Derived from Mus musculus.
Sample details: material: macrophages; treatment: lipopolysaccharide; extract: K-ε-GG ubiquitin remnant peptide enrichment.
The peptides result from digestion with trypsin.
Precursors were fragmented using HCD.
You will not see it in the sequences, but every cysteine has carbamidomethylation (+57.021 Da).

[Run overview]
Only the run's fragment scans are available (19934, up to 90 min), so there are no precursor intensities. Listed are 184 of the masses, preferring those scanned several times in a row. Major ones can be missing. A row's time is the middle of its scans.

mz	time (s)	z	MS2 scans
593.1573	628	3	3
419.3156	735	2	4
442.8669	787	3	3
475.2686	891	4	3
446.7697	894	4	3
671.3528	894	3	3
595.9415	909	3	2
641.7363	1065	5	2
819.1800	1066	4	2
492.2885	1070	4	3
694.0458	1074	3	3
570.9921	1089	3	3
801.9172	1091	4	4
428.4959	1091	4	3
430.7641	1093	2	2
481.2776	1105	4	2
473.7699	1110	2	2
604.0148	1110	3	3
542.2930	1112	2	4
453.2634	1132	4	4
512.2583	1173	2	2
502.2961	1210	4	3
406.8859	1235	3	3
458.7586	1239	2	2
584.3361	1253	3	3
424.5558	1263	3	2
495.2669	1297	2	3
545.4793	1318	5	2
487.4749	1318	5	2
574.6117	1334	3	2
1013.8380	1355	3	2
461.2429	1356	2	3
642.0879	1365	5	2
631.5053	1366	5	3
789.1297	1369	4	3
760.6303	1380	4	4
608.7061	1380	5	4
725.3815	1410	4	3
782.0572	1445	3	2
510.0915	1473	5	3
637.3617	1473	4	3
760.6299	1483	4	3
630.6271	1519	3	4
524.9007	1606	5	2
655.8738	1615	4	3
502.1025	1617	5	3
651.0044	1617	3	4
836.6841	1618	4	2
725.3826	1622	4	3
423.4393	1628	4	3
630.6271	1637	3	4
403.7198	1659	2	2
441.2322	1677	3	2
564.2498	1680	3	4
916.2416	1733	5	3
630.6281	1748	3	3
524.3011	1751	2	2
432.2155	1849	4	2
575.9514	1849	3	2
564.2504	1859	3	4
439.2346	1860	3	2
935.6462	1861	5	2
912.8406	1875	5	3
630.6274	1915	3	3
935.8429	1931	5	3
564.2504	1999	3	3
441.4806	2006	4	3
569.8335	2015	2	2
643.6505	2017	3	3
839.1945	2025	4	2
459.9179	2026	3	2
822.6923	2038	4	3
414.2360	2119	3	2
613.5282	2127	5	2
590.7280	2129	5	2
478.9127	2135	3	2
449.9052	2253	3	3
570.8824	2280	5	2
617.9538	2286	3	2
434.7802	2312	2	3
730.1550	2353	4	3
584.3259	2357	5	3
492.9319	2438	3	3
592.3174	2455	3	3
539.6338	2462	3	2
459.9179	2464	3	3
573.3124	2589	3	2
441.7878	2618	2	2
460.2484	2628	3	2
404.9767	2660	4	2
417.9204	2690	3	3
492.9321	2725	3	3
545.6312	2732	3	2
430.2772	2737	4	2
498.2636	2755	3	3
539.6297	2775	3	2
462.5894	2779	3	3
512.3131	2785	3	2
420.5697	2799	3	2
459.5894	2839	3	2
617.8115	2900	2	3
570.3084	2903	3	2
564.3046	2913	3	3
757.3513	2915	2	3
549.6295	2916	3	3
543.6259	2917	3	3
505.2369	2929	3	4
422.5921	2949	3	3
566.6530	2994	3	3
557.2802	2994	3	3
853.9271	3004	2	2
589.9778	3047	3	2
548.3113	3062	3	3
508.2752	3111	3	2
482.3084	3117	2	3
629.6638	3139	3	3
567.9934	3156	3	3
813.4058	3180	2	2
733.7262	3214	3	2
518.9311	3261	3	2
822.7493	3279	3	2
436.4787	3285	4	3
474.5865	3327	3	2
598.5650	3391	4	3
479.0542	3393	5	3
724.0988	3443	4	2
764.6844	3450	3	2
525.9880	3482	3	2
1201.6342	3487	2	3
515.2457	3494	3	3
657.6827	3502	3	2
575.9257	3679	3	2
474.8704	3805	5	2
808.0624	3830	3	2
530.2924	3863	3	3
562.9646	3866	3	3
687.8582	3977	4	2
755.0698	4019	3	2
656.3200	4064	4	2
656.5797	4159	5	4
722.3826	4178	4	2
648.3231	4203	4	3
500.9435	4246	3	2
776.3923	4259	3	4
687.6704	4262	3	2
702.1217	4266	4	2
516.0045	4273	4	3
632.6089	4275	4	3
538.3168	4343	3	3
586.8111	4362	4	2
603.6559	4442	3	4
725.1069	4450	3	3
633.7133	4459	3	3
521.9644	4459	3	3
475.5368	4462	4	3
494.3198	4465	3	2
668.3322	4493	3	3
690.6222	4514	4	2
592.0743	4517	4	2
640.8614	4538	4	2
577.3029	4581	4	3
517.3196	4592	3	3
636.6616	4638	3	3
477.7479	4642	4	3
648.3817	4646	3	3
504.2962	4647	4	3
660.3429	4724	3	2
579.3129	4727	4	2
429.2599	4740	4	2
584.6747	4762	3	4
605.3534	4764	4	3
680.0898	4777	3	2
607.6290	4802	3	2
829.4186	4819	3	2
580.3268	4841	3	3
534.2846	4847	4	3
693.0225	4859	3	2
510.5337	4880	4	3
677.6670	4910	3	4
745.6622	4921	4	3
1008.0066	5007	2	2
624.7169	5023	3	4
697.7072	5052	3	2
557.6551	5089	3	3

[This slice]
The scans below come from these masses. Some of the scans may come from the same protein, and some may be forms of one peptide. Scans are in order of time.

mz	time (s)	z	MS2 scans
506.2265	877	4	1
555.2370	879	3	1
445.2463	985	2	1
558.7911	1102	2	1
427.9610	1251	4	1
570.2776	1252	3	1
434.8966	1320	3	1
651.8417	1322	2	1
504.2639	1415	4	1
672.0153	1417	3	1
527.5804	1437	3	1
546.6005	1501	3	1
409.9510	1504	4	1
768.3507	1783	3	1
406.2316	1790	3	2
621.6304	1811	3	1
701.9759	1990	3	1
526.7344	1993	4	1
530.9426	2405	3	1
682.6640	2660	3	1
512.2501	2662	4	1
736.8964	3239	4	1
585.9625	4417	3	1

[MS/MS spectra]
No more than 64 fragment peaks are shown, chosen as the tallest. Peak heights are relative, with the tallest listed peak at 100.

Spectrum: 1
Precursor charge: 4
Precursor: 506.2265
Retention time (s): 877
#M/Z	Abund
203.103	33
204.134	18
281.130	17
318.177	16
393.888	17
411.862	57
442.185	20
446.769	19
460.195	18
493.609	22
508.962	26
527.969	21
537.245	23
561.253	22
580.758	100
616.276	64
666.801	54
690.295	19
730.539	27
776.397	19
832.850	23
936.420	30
What each peak is: 204.134 -> y2+ +GK; 318.177 -> y3+ +N; 776.397 -> y6+ +SK[+114.0429]E; 936.420 -> y7+ +C; 537.245 -> y8++ +H; 580.758 -> y9++ +S; 616.276 -> y10++ +A; 666.801 -> y11++ +T; 561.253 -> b5+; 281.130 -> b5++; 690.295 -> b6+ +E; 460.195 -> y7-NH3++; 203.103 -> a2+
Candidate peptides: {"TEKSDETASHCSK[+114.0429]ENGK": "99%"}
Source protein: C3H1-type domain-containing protein (Zc3h7a, Q3UBH9)

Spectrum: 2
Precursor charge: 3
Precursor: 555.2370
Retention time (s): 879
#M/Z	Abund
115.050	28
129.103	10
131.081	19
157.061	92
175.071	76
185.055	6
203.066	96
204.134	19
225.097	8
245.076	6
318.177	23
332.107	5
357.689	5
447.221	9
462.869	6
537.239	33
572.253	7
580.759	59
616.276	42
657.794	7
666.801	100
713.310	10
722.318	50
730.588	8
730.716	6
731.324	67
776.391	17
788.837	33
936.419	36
Against scan 1, this peptide measures about 358.19 Da lighter. Shared peaks include that scan's y2+, y3+, y6+, y7+, y8++, y9++, y10++ and y11++. Moved by the same mass: that scan's b5+ to 203.066 (b2+ here), b6+ to 332.107 (b3+ here).
What each peak is: 204.134 -> y2+ +GK; 318.177 -> y3+ +N; 447.221 -> y4+ +E; 776.391 -> y6+ +SK[+114.0429]; 936.419 -> y7+ +C; 537.239 -> y8++ +H; 580.759 -> y9++ +S; 616.276 -> y10++ +A; 666.801 -> y11++ +T; 731.324 -> y12++ +E; 788.837 -> y13++ +D; 203.066 -> b2+ +SD; 332.107 -> b3+ +E; 129.103 -> y1-H2O+; 657.794 -> y11-H2O++; 722.318 -> y12-H2O++; 185.055 -> b2-H2O+; 175.071 -> a2+; 225.097 -> int(SH); 245.076 -> int(DE)
Candidate peptides: {"SDETASHCSK[+114.0429]ENGK": "99%"}
Source protein: C3H1-type domain-containing protein (Zc3h7a, Q3UBH9)

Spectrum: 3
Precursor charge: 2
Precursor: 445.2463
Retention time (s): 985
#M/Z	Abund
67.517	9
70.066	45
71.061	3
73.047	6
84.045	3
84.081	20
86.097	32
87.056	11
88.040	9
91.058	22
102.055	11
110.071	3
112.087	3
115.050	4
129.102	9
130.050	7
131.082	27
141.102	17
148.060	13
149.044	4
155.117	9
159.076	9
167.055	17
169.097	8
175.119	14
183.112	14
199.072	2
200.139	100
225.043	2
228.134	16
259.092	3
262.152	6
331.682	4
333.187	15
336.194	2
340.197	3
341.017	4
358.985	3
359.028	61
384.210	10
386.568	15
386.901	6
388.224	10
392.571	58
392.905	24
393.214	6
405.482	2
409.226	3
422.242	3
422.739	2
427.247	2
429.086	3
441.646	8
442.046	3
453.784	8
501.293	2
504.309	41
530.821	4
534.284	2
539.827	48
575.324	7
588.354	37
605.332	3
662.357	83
What each peak is: 175.119 -> y1+ +R; 262.152 -> y2+ +S; 333.187 -> y3+ +A; 575.324 -> y4+ +K[+114.0429]; 662.357 -> y5+ +S; 331.682 -> y5++; 388.224 -> y6++ +I; 228.134 -> b2+ +NI; 87.056 -> a1+; 200.139 -> a2+; 86.097 -> imm(L/I); 112.087 -> imm(R-NH3)
Candidate peptides: {"NISK[+114.0429]ASR": "90%"}
Source protein: Sphingosine 1-phosphate receptor 1 (S1pr1, O08530)

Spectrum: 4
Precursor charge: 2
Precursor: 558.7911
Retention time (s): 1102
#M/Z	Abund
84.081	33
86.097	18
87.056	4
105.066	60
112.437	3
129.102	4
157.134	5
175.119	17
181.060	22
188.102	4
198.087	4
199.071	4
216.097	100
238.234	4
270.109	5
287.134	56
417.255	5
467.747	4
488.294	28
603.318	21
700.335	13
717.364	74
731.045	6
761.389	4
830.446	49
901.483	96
What each peak is: 175.119 -> y1+ +R; 417.255 -> y2+ +K[+114.0429]; 488.294 -> y3+ +A; 603.318 -> y4+ +D; 717.364 -> y5+ +N; 830.446 -> y6+ +L; 901.483 -> y7+ +A; 216.097 -> b2+ +SQ; 287.134 -> b3+ +A; 198.087 -> b2-H2O+; 199.071 -> b2-NH3+; 270.109 -> b3-NH3+; 188.102 -> a2+; 86.097 -> imm(L/I); 87.056 -> imm(N)
Candidate peptides: {"SQALNDAK[+114.0429]R": "99%"}
Source protein: FAS-associated factor 2 (Faf2, Q3TDN2)

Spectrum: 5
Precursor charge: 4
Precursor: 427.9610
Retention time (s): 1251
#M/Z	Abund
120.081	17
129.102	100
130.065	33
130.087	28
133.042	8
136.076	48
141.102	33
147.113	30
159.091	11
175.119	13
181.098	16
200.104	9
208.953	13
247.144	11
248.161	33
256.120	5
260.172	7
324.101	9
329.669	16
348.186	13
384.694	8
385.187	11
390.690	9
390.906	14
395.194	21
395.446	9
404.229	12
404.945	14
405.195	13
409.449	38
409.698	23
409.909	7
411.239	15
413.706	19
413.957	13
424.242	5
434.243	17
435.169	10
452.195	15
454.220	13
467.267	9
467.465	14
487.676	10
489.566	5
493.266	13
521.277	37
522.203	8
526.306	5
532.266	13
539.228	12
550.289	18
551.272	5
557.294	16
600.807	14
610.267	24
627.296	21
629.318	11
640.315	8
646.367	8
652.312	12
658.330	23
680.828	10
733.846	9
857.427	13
What each peak is: 147.113 -> y1+ +K; 248.161 -> y2+ +T; 434.243 -> y3+ +W; 521.277 -> y4+ +S; 658.330 -> y5+ +H; 329.669 -> y5++; 857.427 -> y7+ +AQ; 550.289 -> y8++ +K[+114.0429]; 629.318 -> y10++ +SA; 452.195 -> b3+ +KYC; 539.228 -> b4+ +S; 610.267 -> b5+ +A; 129.102 -> y1-H2O+; 130.087 -> y1-NH3+; 640.315 -> y5-H2O+; 384.694 -> y6-H2O++; 385.187 -> y6-NH3++; 435.169 -> b3-NH3+; 522.203 -> b4-NH3+; 133.042 -> imm(C(cam)); 136.076 -> imm(Y); 159.091 -> imm(W)
Candidate peptides: {"KYCSAK[+114.0429]AQHSWTK": "99%"}
Source protein: C3H1-type domain-containing protein (Zc3h7a, Q3UBH9)

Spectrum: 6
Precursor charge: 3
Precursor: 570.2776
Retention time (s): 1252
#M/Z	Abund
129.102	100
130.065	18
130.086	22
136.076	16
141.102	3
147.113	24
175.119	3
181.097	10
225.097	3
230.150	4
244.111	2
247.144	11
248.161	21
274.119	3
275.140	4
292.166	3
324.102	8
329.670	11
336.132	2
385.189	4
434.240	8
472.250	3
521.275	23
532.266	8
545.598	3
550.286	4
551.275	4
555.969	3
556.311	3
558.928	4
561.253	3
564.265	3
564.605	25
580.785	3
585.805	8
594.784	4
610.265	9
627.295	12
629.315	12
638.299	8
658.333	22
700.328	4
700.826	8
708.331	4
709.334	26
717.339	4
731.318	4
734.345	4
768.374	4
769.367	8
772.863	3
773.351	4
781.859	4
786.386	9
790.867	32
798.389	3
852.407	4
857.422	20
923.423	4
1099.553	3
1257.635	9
The same neutral mass as scan 5, at another charge and at about the same time. Shared peaks include that scan's y2+, y3+, y4+, y5+, y5++, y7+, y8++ and y10++.
What each peak is: 147.113 -> y1+ +K; 248.161 -> y2+ +T; 434.240 -> y3+ +W; 521.275 -> y4+ +S; 658.333 -> y5+ +H; 329.670 -> y5++; 786.386 -> y6+ +Q; 857.422 -> y7+ +A; 1099.553 -> y8+ +K[+114.0429]; 550.286 -> y8++; 585.805 -> y9++ +A; 1257.635 -> y10+ +S; 629.315 -> y10++; 709.334 -> y11++ +C; 790.867 -> y12++ +Y; 292.166 -> b2+ +KY; 610.265 -> b5+ +CSA; 852.407 -> b6+ +K[+114.0429]; 594.784 -> b9++ +AQH; 638.299 -> b10++ +S; 781.859 -> b12++ +WT; 129.102 -> y1-H2O+; 130.086 -> y1-NH3+; 230.150 -> y2-H2O+; 768.374 -> y6-H2O+; 769.367 -> y6-NH3+; 385.189 -> y6-NH3++; 700.328 -> y11-H2O++; 700.826 -> y11-NH3++; 275.140 -> b2-NH3+; 772.863 -> b12-H2O++; 773.351 -> b12-NH3++; 564.605 -> p-NH3+++; 225.097 -> int(HS); 274.119 -> int(SW); 324.102 -> int(YC); 472.250 -> int(SAK[+114.0429]A); 136.076 -> imm(Y)
Candidate peptides: {"KYCSAK[+114.0429]AQHSWTK": "99%"}
Source protein: C3H1-type domain-containing protein (Zc3h7a, Q3UBH9)

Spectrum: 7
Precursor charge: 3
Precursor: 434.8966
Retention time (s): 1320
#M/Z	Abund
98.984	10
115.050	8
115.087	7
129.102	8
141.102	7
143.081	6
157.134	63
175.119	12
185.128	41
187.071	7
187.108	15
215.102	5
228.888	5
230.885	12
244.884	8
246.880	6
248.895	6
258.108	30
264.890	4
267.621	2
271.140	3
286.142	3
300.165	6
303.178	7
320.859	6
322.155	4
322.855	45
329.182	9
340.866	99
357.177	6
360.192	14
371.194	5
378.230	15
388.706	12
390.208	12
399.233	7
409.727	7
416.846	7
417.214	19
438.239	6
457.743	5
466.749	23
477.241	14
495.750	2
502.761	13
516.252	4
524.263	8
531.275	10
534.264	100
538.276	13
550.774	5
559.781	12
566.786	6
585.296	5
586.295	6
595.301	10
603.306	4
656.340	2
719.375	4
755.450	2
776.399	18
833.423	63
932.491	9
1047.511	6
What each peak is: 175.119 -> y1+ +R; 303.178 -> y2+ +Q; 390.208 -> y3+ +S; 477.241 -> y4+ +S; 534.264 -> y5+ +G; 776.399 -> y6+ +K[+114.0429]; 388.706 -> y6++; 833.423 -> y7+ +G; 417.214 -> y7++; 932.491 -> y8+ +V; 466.749 -> y8++; 1047.511 -> y9+ +D; 524.263 -> y9++; 559.781 -> y10++ +A; 595.301 -> y11++ +A; 185.128 -> b2+ +LA; 371.194 -> b4+ +AD; 516.252 -> y5-H2O+; 457.743 -> y8-H2O++; 550.774 -> y10-H2O++; 586.295 -> y11-H2O++; 157.134 -> a2+; 115.087 -> int(AA-CO); 143.081 -> int(AA); 187.071 -> int(AD); 187.108 -> int(DV-CO); 215.102 -> int(DV); 258.108 -> int(AAD); 300.165 -> int(GK[+114.0429]); 357.177 -> int(AADV); 399.233 -> int(VGK[+114.0429])
Candidate peptides: {"LAADVGK[+114.0429]GSSQR": "99%"}
Source protein: ADP/ATP translocase 1 (Slc25a4, P48962)

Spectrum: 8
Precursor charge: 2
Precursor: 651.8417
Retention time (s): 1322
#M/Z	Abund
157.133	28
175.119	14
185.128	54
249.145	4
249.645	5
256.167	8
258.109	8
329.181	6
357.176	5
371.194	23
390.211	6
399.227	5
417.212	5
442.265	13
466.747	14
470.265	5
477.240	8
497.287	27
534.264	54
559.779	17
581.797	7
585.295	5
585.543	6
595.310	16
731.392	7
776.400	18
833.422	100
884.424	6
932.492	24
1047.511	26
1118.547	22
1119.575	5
The same neutral mass as scan 7, at another charge and at about the same time. Recurring here: scan 7's y6+, y7+, y7++, y8+, y8++, y9+, y10++ and y11++.
What each peak is: 175.119 -> y1+ +R; 390.211 -> y3+ +SQ; 477.240 -> y4+ +S; 534.264 -> y5+ +G; 776.400 -> y6+ +K[+114.0429]; 833.422 -> y7+ +G; 417.212 -> y7++; 932.492 -> y8+ +V; 466.747 -> y8++; 1047.511 -> y9+ +D; 1118.547 -> y10+ +A; 559.779 -> y10++; 595.310 -> y11++ +A; 185.128 -> b2+ +LA; 256.167 -> b3+ +A; 371.194 -> b4+ +D; 470.265 -> b5+ +V; 157.133 -> a2+; 442.265 -> a5+; 258.109 -> int(AAD); 357.176 -> int(AADV)
Candidate peptides: {"LAADVGK[+114.0429]GSSQR": "99%"}
Source protein: ADP/ATP translocase 1 (Slc25a4, P48962)

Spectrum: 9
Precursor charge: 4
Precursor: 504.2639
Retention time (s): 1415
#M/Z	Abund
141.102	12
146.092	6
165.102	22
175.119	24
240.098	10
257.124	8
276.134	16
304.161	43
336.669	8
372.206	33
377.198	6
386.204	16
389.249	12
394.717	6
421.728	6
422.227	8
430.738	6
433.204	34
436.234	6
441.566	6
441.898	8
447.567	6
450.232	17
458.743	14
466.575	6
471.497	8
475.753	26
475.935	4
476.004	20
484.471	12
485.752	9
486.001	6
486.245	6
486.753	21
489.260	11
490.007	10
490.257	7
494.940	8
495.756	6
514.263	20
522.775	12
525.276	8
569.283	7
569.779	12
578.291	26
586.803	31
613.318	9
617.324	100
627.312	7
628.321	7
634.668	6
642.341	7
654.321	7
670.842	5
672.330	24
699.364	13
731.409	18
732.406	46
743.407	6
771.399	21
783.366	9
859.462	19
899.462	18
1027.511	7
What each peak is: 175.119 -> y1+ +R; 304.161 -> y2+ +E; 433.204 -> y3+ +E; 617.324 -> y5+ +LA; 859.462 -> y6+ +K[+114.0429]; 672.330 -> b5+; 336.669 -> b5++; 771.399 -> b6+ +V; 386.204 -> b6++; 899.462 -> b7+ +Q; 450.232 -> b7++; 1027.511 -> b8+ +Q; 514.263 -> b8++; 578.291 -> b9++ +Q; 699.364 -> b10++ +K[+114.0429]; 466.575 -> b10+++; 485.752 -> y7-NH3++; 613.318 -> y9-H2O++; 525.276 -> b4-H2O+; 654.321 -> b5-H2O+; 377.198 -> b6-H2O++; 569.283 -> b9-H2O++; 569.779 -> b9-NH3++; 743.407 -> a6+; 257.124 -> int(QQ)
Candidate peptides: {"RKEEEVQQQK[+114.0429]LAEER": "99%"}
Source protein: FAS-associated factor 2 (Faf2, Q3TDN2)

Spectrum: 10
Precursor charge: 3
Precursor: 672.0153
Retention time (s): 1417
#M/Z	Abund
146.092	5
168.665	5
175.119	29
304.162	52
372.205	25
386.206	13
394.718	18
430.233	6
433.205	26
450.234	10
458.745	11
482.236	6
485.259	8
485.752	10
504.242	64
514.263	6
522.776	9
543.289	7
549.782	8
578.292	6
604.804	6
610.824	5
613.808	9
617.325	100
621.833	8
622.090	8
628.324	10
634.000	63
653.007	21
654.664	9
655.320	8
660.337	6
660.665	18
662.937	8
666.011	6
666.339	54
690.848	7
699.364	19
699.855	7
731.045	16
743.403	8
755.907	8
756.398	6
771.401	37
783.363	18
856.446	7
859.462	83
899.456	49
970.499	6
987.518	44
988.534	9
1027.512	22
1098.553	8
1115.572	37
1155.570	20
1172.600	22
Same neutral mass as scan 9, at another charge and at about the same time. The peaks in common include that scan's b8++, b9++, b10++, y1+, y2+, y3+, y5+ and y6+.
What each peak is: 175.119 -> y1+ +R; 304.162 -> y2+ +E; 433.205 -> y3+ +E; 504.242 -> y4+ +A; 617.325 -> y5+ +L; 859.462 -> y6+ +K[+114.0429]; 430.233 -> y6++; 987.518 -> y7+ +Q; 1115.572 -> y8+ +Q; 543.289 -> b4+; 771.401 -> b6+ +EV; 386.206 -> b6++; 899.456 -> b7+ +Q; 450.234 -> b7++; 1027.512 -> b8+ +Q; 514.263 -> b8++; 1155.570 -> b9+ +Q; 578.292 -> b9++; 699.364 -> b10++ +K[+114.0429]; 755.907 -> b11++ +L; 970.499 -> y7-NH3+; 485.259 -> y7-H2O++; 485.752 -> y7-NH3++; 1098.553 -> y8-NH3+; 549.782 -> y8-NH3++; 613.808 -> y9-NH3++; 690.848 -> b10-NH3++; 743.403 -> a6+; 666.011 -> p-H2O+++; 666.339 -> p-NH3+++
Candidate peptides: {"RKEEEVQQQK[+114.0429]LAEER": "99%"}
Source protein: FAS-associated factor 2 (Faf2, Q3TDN2)

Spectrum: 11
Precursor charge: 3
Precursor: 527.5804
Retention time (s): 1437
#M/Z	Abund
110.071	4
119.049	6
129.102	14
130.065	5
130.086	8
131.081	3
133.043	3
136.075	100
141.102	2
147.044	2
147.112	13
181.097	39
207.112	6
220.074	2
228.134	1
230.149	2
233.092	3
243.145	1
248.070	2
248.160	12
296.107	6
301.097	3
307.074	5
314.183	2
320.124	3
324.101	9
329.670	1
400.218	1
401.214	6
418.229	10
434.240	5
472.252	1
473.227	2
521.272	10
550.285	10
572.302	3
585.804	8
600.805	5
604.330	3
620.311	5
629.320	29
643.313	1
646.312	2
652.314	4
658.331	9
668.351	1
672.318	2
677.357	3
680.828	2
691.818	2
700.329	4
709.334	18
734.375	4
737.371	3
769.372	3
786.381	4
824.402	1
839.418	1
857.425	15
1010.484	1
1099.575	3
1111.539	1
Compared with scan 6, the neutral mass is about 128.09 Da lighter. Recurring here: that scan's y5+, y5++, y6+, y7+, y8++, y9++, y10++ and y11++.
What each peak is: 147.112 -> y1+ +K; 248.160 -> y2+ +T; 434.240 -> y3+ +W; 521.272 -> y4+ +S; 658.331 -> y5+ +H; 329.670 -> y5++; 786.381 -> y6+ +Q; 857.425 -> y7+ +A; 550.285 -> y8++ +K[+114.0429]; 585.804 -> y9++ +A; 629.320 -> y10++ +S; 709.334 -> y11++ +C; 473.227 -> y11+++; 324.101 -> b2+ +YC; 129.102 -> y1-H2O+; 130.086 -> y1-NH3+; 230.149 -> y2-H2O+; 839.418 -> y7-H2O+; 620.311 -> y10-H2O++; 700.329 -> y11-H2O++; 296.107 -> a2+; 220.074 -> int(CS-CO); 248.070 -> int(CS); 314.183 -> int(AK[+114.0429]); 401.214 -> int(SAK[+114.0429]); 472.252 -> int(SAK[+114.0429]A); 110.071 -> imm(H); 133.043 -> imm(C(cam)); 136.075 -> imm(Y)
Candidate peptides: {"YCSAK[+114.0429]AQHSWTK": "99%"}
Source protein: C3H1-type domain-containing protein (Zc3h7a, Q3UBH9)

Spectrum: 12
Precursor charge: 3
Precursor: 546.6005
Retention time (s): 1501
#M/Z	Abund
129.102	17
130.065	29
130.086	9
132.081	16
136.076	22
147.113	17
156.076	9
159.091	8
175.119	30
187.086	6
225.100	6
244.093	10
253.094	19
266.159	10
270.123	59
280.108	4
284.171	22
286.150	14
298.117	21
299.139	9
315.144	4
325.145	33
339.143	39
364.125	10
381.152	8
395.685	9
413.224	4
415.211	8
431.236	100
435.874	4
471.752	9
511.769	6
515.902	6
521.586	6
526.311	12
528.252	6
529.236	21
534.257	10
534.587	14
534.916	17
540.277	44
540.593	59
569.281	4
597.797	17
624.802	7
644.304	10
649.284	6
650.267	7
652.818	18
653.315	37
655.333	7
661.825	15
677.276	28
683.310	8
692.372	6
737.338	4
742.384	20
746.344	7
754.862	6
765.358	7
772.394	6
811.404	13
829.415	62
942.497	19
What each peak is: 147.113 -> y1+ +K; 284.171 -> y2+ +H; 526.311 -> y3+ +K[+114.0429]; 742.384 -> y5+ +SE; 829.415 -> y6+ +S; 415.211 -> y6++; 942.497 -> y7+ +I; 471.752 -> y7++; 540.277 -> y8++ +H; 597.797 -> y9++ +D; 661.825 -> y10++ +Q; 754.862 -> y11++ +W; 315.144 -> b2+ +QW; 129.102 -> y1-H2O+; 130.086 -> y1-NH3+; 266.159 -> y2-H2O+; 811.404 -> y6-H2O+; 652.818 -> y10-H2O++; 653.315 -> y10-NH3++; 746.344 -> y11-NH3++; 298.117 -> b2-NH3+; 677.276 -> b5-H2O+; 339.143 -> b5-H2O++; 395.685 -> b6-H2O++; 540.593 -> p-NH3+++; 225.100 -> int(DH-CO); 244.093 -> int(QD); 253.094 -> int(DH); 381.152 -> int(QDH); 159.091 -> imm(W)
Candidate peptides: {"QWQDHISSEK[+114.0429]HK as its M+1 isotope": "99%"}
Source protein: C3H1-type domain-containing protein (Zc3h7a, Q3UBH9)

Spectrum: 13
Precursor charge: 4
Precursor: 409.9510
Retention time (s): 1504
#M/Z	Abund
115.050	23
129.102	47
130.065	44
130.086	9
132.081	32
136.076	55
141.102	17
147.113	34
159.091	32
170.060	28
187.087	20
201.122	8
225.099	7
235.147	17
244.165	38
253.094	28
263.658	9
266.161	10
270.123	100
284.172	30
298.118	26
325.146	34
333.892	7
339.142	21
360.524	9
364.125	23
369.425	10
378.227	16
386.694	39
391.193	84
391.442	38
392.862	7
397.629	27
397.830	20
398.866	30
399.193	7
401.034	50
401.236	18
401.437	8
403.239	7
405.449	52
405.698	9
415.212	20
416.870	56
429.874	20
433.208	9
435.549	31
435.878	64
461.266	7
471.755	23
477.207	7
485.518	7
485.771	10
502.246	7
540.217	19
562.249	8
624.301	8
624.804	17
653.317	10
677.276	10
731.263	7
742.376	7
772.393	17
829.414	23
What each peak is: 147.113 -> y1+ +K; 284.172 -> y2+ +H; 263.658 -> y3++ +K[+114.0429]; 742.376 -> y5+ +SE; 829.414 -> y6+ +S; 415.212 -> y6++; 471.755 -> y7++ +I; 360.524 -> y8+++ +H; 398.866 -> y9+++ +D; 129.102 -> y1-H2O+; 130.086 -> y1-NH3+; 266.161 -> y2-H2O+; 653.317 -> y10-NH3++; 298.118 -> b2-NH3+; 540.217 -> b4-H2O+; 677.276 -> b5-H2O+; 339.142 -> b5-H2O++; 405.449 -> p-H2O++++; 405.698 -> p-NH3++++; 159.091 -> imm(W)
Candidate peptides: {"QWQDHISSEK[+114.0429]HK": "99%"}
Source protein: C3H1-type domain-containing protein (Zc3h7a, Q3UBH9)

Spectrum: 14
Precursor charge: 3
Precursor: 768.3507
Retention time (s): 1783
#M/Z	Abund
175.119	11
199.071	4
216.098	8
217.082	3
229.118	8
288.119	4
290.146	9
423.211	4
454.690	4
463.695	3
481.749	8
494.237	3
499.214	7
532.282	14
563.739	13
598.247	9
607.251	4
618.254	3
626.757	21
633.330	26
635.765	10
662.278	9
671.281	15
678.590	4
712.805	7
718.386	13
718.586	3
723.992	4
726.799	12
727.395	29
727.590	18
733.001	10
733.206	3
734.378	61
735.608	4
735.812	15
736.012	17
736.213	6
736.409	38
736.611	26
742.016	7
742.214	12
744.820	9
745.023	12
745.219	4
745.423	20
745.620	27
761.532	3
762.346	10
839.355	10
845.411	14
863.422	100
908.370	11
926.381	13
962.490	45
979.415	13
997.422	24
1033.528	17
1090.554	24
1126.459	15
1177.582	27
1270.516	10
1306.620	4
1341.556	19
What each peak is: 175.119 -> y1+ +R; 290.146 -> y2+ +D; 532.282 -> y3+ +K[+114.0429]; 633.330 -> y4+ +T; 734.378 -> y5+ +T; 863.422 -> y6+ +E; 962.490 -> y7+ +V; 481.749 -> y7++; 1033.528 -> y8+ +A; 1090.554 -> y9+ +G; 1177.582 -> y10+ +S; 1306.620 -> y11+ +E; 494.237 -> b5+; 839.355 -> b8+ +ESE; 926.381 -> b9+ +S; 463.695 -> b9++; 997.422 -> b10+ +A; 499.214 -> b10++; 1126.459 -> b11+ +E; 563.739 -> b11++; 607.251 -> b12++ +S; 1270.516 -> b13+ +G; 635.765 -> b13++; 1341.556 -> b14+ +A; 671.281 -> b14++; 845.411 -> y6-H2O+; 423.211 -> y6-H2O++; 908.370 -> b9-H2O+; 454.690 -> b9-H2O++; 979.415 -> b10-H2O+; 598.247 -> b12-H2O++; 626.757 -> b13-H2O++; 662.278 -> b14-H2O++; 762.346 -> p-H2O+++; 199.071 -> int(ES-H2O); 216.098 -> int(SGA); 217.082 -> int(ES); 229.118 -> int(VE); 288.119 -> int(ESA)
Candidate peptides: {"GIGHEESESAESGAVETTK[+114.0429]DR": "99%"}
Source protein: Interferon-gamma-inducible GTPase 10 (Gm12250, Q0GUM3)

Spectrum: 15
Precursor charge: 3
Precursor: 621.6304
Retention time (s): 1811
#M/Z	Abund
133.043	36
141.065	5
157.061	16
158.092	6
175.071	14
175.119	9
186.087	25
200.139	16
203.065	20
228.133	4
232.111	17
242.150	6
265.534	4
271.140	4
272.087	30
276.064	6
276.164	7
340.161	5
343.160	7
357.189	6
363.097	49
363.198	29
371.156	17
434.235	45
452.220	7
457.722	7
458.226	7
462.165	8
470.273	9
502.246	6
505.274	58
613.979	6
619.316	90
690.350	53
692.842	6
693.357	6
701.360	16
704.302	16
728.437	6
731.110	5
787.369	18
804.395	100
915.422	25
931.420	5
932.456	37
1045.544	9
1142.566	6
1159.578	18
What each peak is: 175.119 -> y1+ +R; 276.164 -> y2+ +T; 363.198 -> y3+ +S; 434.235 -> y4+ +A; 505.274 -> y5+ +A; 619.316 -> y6+ +N; 690.350 -> y7+ +A; 804.395 -> y8+ +N; 932.456 -> y9+ +Q; 1045.544 -> y10+ +L; 1159.578 -> y11+ +N; 701.360 -> y12++ +K[+114.0429]; 203.065 -> b2+ +SD; 363.097 -> b3+ +C; 462.165 -> b4+ +V; 704.302 -> b5+ +K[+114.0429]; 931.420 -> b7+ +NL; 158.092 -> y1-NH3+; 787.369 -> y8-NH3+; 915.422 -> y9-NH3+; 457.722 -> y9-H2O++; 1142.566 -> y11-NH3+; 692.842 -> y12-NH3++; 175.071 -> a2+; 186.087 -> int(NA); 200.139 -> int(NL-CO); 228.133 -> int(NL); 242.150 -> int(LQ); 276.064 -> int(DC); 357.189 -> int(K[+114.0429]N); 470.273 -> int(K[+114.0429]NL); 502.246 -> int(CVK[+114.0429]); 133.043 -> imm(C(cam)); 458.226 -> y9-H2O++ 13C
Candidate peptides: {"SDCVK[+114.0429]NLQNANAASTR": "99%"}
Source protein: Interferon-gamma-inducible GTPase 10 (Gm12250, Q0GUM3)

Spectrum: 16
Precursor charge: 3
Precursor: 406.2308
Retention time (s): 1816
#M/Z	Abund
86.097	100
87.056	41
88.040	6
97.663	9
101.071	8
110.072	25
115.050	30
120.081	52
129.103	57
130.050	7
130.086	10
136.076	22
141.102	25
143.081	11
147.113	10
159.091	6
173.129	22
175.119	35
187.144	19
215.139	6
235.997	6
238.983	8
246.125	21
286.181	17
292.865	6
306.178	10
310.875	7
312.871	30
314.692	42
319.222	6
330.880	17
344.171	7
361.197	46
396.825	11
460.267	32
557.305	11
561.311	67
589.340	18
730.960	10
What each peak is: 175.119 -> y1+ +R; 361.197 -> y2+ +W; 460.267 -> y3+ +V; 561.311 -> y4+ +T; 557.305 -> b4+; 344.171 -> y2-NH3+; 88.040 -> imm(D); 159.091 -> imm(W)
Candidate peptides: {"KAK[+114.0429]DVTVWR": "90%", "K[+114.0429]AKDVTVWR": "5%"}
The site of the modification is ambiguous.
Source protein: StAR-related lipid transfer protein 4 (Stard4, Q80SX0)

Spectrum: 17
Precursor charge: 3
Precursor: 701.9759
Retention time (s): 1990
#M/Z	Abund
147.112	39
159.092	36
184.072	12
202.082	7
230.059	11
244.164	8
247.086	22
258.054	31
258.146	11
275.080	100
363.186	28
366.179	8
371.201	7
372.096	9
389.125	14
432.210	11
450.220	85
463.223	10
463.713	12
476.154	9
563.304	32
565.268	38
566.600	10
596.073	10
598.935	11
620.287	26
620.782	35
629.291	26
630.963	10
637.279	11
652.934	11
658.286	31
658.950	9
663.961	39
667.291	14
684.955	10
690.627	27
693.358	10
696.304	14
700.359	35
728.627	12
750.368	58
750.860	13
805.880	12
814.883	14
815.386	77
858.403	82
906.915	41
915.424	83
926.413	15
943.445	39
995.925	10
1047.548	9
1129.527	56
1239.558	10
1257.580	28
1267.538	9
What each peak is: 147.112 -> y1+ +K; 363.186 -> y3+ +SE; 450.220 -> y4+ +S; 563.304 -> y5+ +I; 700.359 -> y6+ +H; 815.386 -> y7+ +D; 943.445 -> y8+ +Q; 1129.527 -> y9+ +W; 565.268 -> y9++; 1257.580 -> y10+ +Q; 629.291 -> y10++; 750.368 -> y11++ +K[+114.0429]; 814.883 -> y12++ +E; 858.403 -> y13++ +S; 915.424 -> y14++ +N; 663.961 -> y15+++ +C; 275.080 -> b2+ +NC; 389.125 -> b3+ +N; 476.154 -> b4+ +S; 258.146 -> y2-H2O+; 432.210 -> y4-H2O+; 926.413 -> y8-NH3+; 463.223 -> y8-H2O++; 463.713 -> y8-NH3++; 1239.558 -> y10-H2O+; 620.287 -> y10-H2O++; 620.782 -> y10-NH3++; 805.880 -> y12-H2O++; 906.915 -> y14-NH3++; 258.054 -> b2-NH3+; 372.096 -> b3-NH3+; 247.086 -> a2+; 696.304 -> p-NH3+++; 184.072 -> int(NS-H2O); 202.082 -> int(NS); 366.179 -> int(DHI); 371.201 -> int(K[+114.0429]Q); 159.092 -> imm(W)
Candidate peptides: {"NCNSEK[+114.0429]QWQDHISSEK": "99%"}
Source protein: C3H1-type domain-containing protein (Zc3h7a, Q3UBH9)

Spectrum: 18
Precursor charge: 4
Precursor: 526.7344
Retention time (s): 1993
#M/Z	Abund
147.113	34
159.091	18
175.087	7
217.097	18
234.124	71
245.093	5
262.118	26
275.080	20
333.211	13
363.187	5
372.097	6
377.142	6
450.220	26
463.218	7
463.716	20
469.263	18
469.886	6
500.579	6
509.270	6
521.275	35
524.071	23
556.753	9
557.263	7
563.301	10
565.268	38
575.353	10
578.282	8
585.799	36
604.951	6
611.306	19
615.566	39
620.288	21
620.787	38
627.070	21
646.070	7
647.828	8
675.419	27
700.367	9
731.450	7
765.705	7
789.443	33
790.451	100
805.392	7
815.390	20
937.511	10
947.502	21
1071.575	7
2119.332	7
Same neutral mass as scan 17, in a different charge state and at about the same time. Shared peaks include that scan's b2+, y1+, y3+, y4+, y5+, y6+, y7+ and y9++.
What each peak is: 147.113 -> y1+ +K; 363.187 -> y3+ +SE; 450.220 -> y4+ +S; 563.301 -> y5+ +I; 700.367 -> y6+ +H; 234.124 -> y6+++; 815.390 -> y7+ +D; 565.268 -> y9++ +WQ; 500.579 -> y11+++ +K[+114.0429]Q; 275.080 -> b2+ +NC; 217.097 -> y4-NH3++; 463.218 -> y8-H2O++; 463.716 -> y8-NH3++; 556.753 -> y9-NH3++; 620.288 -> y10-H2O++; 620.787 -> y10-NH3++; 372.097 -> b3-NH3+; 159.091 -> imm(W)
Candidate peptides: {"NCNSEK[+114.0429]QWQDHISSEK": "99%"}
Source protein: C3H1-type domain-containing protein (Zc3h7a, Q3UBH9)

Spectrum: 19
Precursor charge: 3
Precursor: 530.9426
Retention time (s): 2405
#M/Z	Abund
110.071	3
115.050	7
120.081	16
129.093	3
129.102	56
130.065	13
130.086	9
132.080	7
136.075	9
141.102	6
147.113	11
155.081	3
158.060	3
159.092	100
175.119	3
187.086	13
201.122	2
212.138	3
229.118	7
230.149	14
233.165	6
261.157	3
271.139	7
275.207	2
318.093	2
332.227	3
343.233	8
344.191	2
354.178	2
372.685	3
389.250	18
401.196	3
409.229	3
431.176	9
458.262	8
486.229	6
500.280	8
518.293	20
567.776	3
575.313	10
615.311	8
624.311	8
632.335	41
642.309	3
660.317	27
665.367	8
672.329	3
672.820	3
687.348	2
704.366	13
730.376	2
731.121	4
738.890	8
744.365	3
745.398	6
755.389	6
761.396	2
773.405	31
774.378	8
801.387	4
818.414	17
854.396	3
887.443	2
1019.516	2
What each peak is: 147.113 -> y1+ +K; 389.250 -> y2+ +K[+114.0429]; 518.293 -> y3+ +E; 632.335 -> y4+ +N; 818.414 -> y5+ +W; 230.149 -> b2+ +TK; 343.233 -> b3+ +I; 458.262 -> b4+ +D; 660.317 -> b6+ +SD; 773.405 -> b7+ +L; 129.102 -> y1-H2O+; 130.086 -> y1-NH3+; 500.280 -> y3-H2O+; 615.311 -> y4-NH3+; 801.387 -> y5-NH3+; 401.196 -> y5-NH3++; 672.329 -> y10-H2O++; 672.820 -> y10-NH3++; 212.138 -> b2-H2O+; 642.309 -> b6-H2O+; 755.389 -> b7-H2O+; 201.122 -> int(ID-CO); 229.118 -> int(ID); 318.093 -> int(DSD); 431.176 -> int(IDSD); 486.229 -> int(NEK[+114.0429]); 159.092 -> imm(W)
Candidate peptides: {"TKIDSDLWNEK[+114.0429]K": "99%"}
Source protein: Interferon-gamma-inducible GTPase 10 (Gm12250, Q0GUM3)

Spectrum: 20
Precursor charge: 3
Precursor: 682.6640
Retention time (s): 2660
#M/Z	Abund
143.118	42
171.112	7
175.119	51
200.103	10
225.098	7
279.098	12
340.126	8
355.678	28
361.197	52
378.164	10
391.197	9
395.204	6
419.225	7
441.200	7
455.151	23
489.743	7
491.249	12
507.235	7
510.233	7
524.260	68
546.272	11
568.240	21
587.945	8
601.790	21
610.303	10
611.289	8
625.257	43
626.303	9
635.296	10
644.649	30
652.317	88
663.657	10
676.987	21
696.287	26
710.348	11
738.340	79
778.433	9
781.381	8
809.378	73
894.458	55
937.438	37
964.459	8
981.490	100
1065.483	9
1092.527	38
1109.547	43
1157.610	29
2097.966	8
What each peak is: 175.119 -> y1+ +R; 361.197 -> y2+ +W; 524.260 -> y3+ +Y; 652.317 -> y4+ +Q; 894.458 -> y5+ +K[+114.0429]; 981.490 -> y6+ +S; 491.249 -> y6++; 1109.547 -> y7+ +Q; 663.657 -> y15+++; 171.112 -> b2+ +GI; 395.204 -> b4+ +SH; 510.233 -> b5+ +D; 625.257 -> b6+ +D; 738.340 -> b7+ +I; 809.378 -> b8+ +A; 937.438 -> b9+ +Q; 507.235 -> y3-NH3+; 635.296 -> y4-NH3+; 964.459 -> y6-NH3+; 1092.527 -> y7-NH3+; 546.272 -> y7-H2O++; 610.303 -> y8-H2O++; 143.118 -> a2+; 710.348 -> a7+; 781.381 -> a8+; 676.987 -> p-NH3+++; 200.103 -> int(AQ); 225.098 -> int(SH); 340.126 -> int(SHD); 455.151 -> int(SHDD)
Candidate peptides: {"GISHDDIAQQSK[+114.0429]QYWR": "99%"}
Source protein: C3H1-type domain-containing protein (Zc3h7a, Q3UBH9)

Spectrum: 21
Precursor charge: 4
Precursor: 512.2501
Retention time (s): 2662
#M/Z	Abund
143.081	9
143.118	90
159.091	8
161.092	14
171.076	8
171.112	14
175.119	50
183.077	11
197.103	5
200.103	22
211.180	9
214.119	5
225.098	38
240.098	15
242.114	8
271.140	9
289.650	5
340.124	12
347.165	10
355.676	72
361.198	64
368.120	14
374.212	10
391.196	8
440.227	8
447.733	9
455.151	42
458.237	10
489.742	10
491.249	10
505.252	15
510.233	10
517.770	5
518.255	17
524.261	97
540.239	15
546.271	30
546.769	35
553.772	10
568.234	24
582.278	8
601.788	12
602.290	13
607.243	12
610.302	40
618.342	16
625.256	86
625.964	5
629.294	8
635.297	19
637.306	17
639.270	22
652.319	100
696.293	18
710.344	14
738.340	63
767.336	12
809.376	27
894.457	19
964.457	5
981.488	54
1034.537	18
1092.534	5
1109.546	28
The same neutral mass as scan 20, at another charge and at about the same time. Shared peaks include that scan's y1+, y2+, y3+, y4+, y5+, y6+, y6++ and y7+.
What each peak is: 175.119 -> y1+ +R; 361.198 -> y2+ +W; 524.261 -> y3+ +Y; 652.319 -> y4+ +Q; 894.457 -> y5+ +K[+114.0429]; 447.733 -> y5++; 981.488 -> y6+ +S; 491.249 -> y6++; 1109.546 -> y7+ +Q; 625.964 -> y14+++; 171.112 -> b2+ +GI; 510.233 -> b5+ +SHD; 625.256 -> b6+ +D; 738.340 -> b7+ +I; 809.376 -> b8+ +A; 635.297 -> y4-NH3+; 964.457 -> y6-NH3+; 546.271 -> y7-H2O++; 546.769 -> y7-NH3++; 610.302 -> y8-H2O++; 607.243 -> b6-H2O+; 143.118 -> a2+; 710.344 -> a7+; 197.103 -> int(SH-CO); 200.103 -> int(AQ); 225.098 -> int(SH); 340.124 -> int(SHD); 368.120 -> int(HDD); 440.227 -> int(QSK[+114.0429]-H2O); 455.151 -> int(SHDD); 458.237 -> int(QSK[+114.0429]); 159.091 -> imm(W)
Candidate peptides: {"GISHDDIAQQSK[+114.0429]QYWR": "99%"}
Source protein: C3H1-type domain-containing protein (Zc3h7a, Q3UBH9)

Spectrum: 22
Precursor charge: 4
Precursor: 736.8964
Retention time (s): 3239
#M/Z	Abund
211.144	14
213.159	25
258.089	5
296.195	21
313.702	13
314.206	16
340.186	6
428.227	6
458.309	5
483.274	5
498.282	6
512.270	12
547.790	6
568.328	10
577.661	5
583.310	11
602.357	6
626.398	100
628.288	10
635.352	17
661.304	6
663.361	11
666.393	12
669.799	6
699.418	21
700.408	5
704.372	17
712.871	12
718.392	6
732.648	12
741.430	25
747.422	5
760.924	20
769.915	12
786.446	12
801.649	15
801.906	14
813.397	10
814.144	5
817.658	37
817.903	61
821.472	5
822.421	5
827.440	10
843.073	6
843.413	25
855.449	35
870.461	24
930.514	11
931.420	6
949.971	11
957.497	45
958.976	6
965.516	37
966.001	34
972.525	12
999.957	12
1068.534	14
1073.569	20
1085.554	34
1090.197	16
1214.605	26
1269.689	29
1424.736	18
What each peak is: 458.309 -> y4+; 626.398 -> y6+ +PA; 313.702 -> y6++; 741.430 -> y7+ +D; 870.461 -> y8+ +E; 957.497 -> y9+ +S; 1085.554 -> y10+ +Q; 1214.605 -> y11+ +E; 1424.736 -> y13+ +PL; 712.871 -> y13++; 718.392 -> b6+; 855.449 -> b7+ +H; 428.227 -> b7++; 512.270 -> b9++ +PA; 547.790 -> b10++ +A; 583.310 -> b11++ +A; 704.372 -> b12++ +K[+114.0429]; 760.924 -> b13++ +L; 577.661 -> b15+++ +PL; 930.514 -> b16++ +E; 663.361 -> b17+++ +Q; 1068.534 -> y10-NH3+; 211.144 -> b2-NH3+; 732.648 -> p-NH3++++; 340.186 -> int(PLE); 666.393 -> int(PAAAK[+114.0429]L)
Candidate peptides: {"KVQFSQHPAAAK[+114.0429]LPLEQSEDPAGLIR": "99%"}
Source protein: Peptide-N(4)-(N-acetyl-beta-glucosaminyl)asparagine amidase (Ngly1, Q9JI78)

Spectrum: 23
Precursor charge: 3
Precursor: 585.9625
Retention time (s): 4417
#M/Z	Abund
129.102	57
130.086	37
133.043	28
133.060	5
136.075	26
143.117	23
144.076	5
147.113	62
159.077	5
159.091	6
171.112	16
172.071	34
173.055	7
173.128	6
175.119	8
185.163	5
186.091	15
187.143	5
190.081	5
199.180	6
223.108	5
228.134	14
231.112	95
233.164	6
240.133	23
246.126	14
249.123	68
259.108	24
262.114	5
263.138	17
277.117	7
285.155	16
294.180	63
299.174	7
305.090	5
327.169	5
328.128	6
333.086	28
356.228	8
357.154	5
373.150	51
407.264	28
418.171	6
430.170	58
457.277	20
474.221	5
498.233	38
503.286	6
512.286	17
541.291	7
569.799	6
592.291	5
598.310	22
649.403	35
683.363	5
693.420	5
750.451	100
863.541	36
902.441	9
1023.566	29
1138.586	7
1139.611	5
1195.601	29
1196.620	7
What each peak is: 147.113 -> y1+ +K; 294.180 -> y2+ +F; 407.264 -> y3+ +I; 649.403 -> y4+ +K[+114.0429]; 750.451 -> y5+ +T; 863.541 -> y6+ +L; 1023.566 -> y7+ +C; 512.286 -> y7++; 1138.586 -> y8+ +D; 569.799 -> y8++; 598.310 -> y9++ +G; 683.363 -> y11++ +GL; 277.117 -> b2+ +EF; 129.102 -> y1-H2O+; 130.086 -> y1-NH3+; 259.108 -> b2-H2O+; 373.150 -> b3-H2O+; 430.170 -> b4-H2O+; 249.123 -> a2+; 143.117 -> int(GL-CO); 144.076 -> int(NG-CO); 171.112 -> int(GL); 172.071 -> int(NG); 173.055 -> int(GD); 228.134 -> int(GLG); 285.155 -> int(NGL); 333.086 -> int(GDC); 356.228 -> int(K[+114.0429]I); 457.277 -> int(LTK[+114.0429]); 133.043 -> imm(C(cam))
Candidate peptides: {"EFNGLGDCLTK[+114.0429]IFK": "99%"}
Source protein: ADP/ATP translocase 1 (Slc25a4, P48962)

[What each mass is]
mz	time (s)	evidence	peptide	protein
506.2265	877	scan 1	TEKSDETASHCSK[+114.0429]ENGK	Zc3h7a
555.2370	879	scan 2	SDETASHCSK[+114.0429]ENGK	Zc3h7a
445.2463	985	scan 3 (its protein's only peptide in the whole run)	NISK[+114.0429]ASR	S1pr1 (rests on one peptide)
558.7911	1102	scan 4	SQALNDAK[+114.0429]R	Faf2
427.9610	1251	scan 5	KYCSAK[+114.0429]AQHSWTK	Zc3h7a
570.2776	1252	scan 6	KYCSAK[+114.0429]AQHSWTK	Zc3h7a
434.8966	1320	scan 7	LAADVGK[+114.0429]GSSQR	Slc25a4
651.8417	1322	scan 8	LAADVGK[+114.0429]GSSQR	Slc25a4
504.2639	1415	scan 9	RKEEEVQQQK[+114.0429]LAEER	Faf2
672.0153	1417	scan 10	RKEEEVQQQK[+114.0429]LAEER	Faf2
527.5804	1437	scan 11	YCSAK[+114.0429]AQHSWTK	Zc3h7a
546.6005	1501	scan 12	QWQDHISSEK[+114.0429]HK as its M+1 isotope	Zc3h7a
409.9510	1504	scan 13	QWQDHISSEK[+114.0429]HK	Zc3h7a
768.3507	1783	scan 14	GIGHEESESAESGAVETTK[+114.0429]DR	Gm12250
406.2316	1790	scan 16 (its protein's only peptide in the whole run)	KAK[+114.0429]DVTVWR (site uncertain)	Stard4 (rests on one peptide)
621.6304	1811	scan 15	SDCVK[+114.0429]NLQNANAASTR	Gm12250
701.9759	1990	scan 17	NCNSEK[+114.0429]QWQDHISSEK	Zc3h7a
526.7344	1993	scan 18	NCNSEK[+114.0429]QWQDHISSEK	Zc3h7a
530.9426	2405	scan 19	TKIDSDLWNEK[+114.0429]K	Gm12250
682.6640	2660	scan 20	GISHDDIAQQSK[+114.0429]QYWR	Zc3h7a
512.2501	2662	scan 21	GISHDDIAQQSK[+114.0429]QYWR	Zc3h7a
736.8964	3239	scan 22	KVQFSQHPAAAK[+114.0429]LPLEQSEDPAGLIR	Ngly1
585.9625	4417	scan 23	EFNGLGDCLTK[+114.0429]IFK	Slc25a4

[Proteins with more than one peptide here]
- Scans 1, 2, 5, 6, 11, 12, 13, 17, 18, 20 and 21: 7 peptides of C3H1-type domain-containing protein (Zc3h7a, Q3UBH9). These scans cover residues 667-682, 728-740, 825-841 and 864-881 of its 970 residues.
- Scans 4, 9 and 10: 2 peptides of FAS-associated factor 2 (Faf2, Q3TDN2). These scans cover residues 160-168 and 320-334 of its 445 residues.
- Scans 7, 8 and 23: 2 peptides of ADP/ATP translocase 1 (Slc25a4, P48962). These scans cover residues 141-166 of its 298 residues.
- Scans 14, 15 and 19: 3 peptides of Interferon-gamma-inducible GTPase 10 (Gm12250, Q0GUM3). These scans cover residues 90-110, 182-193 and 210-225 of its 417 residues.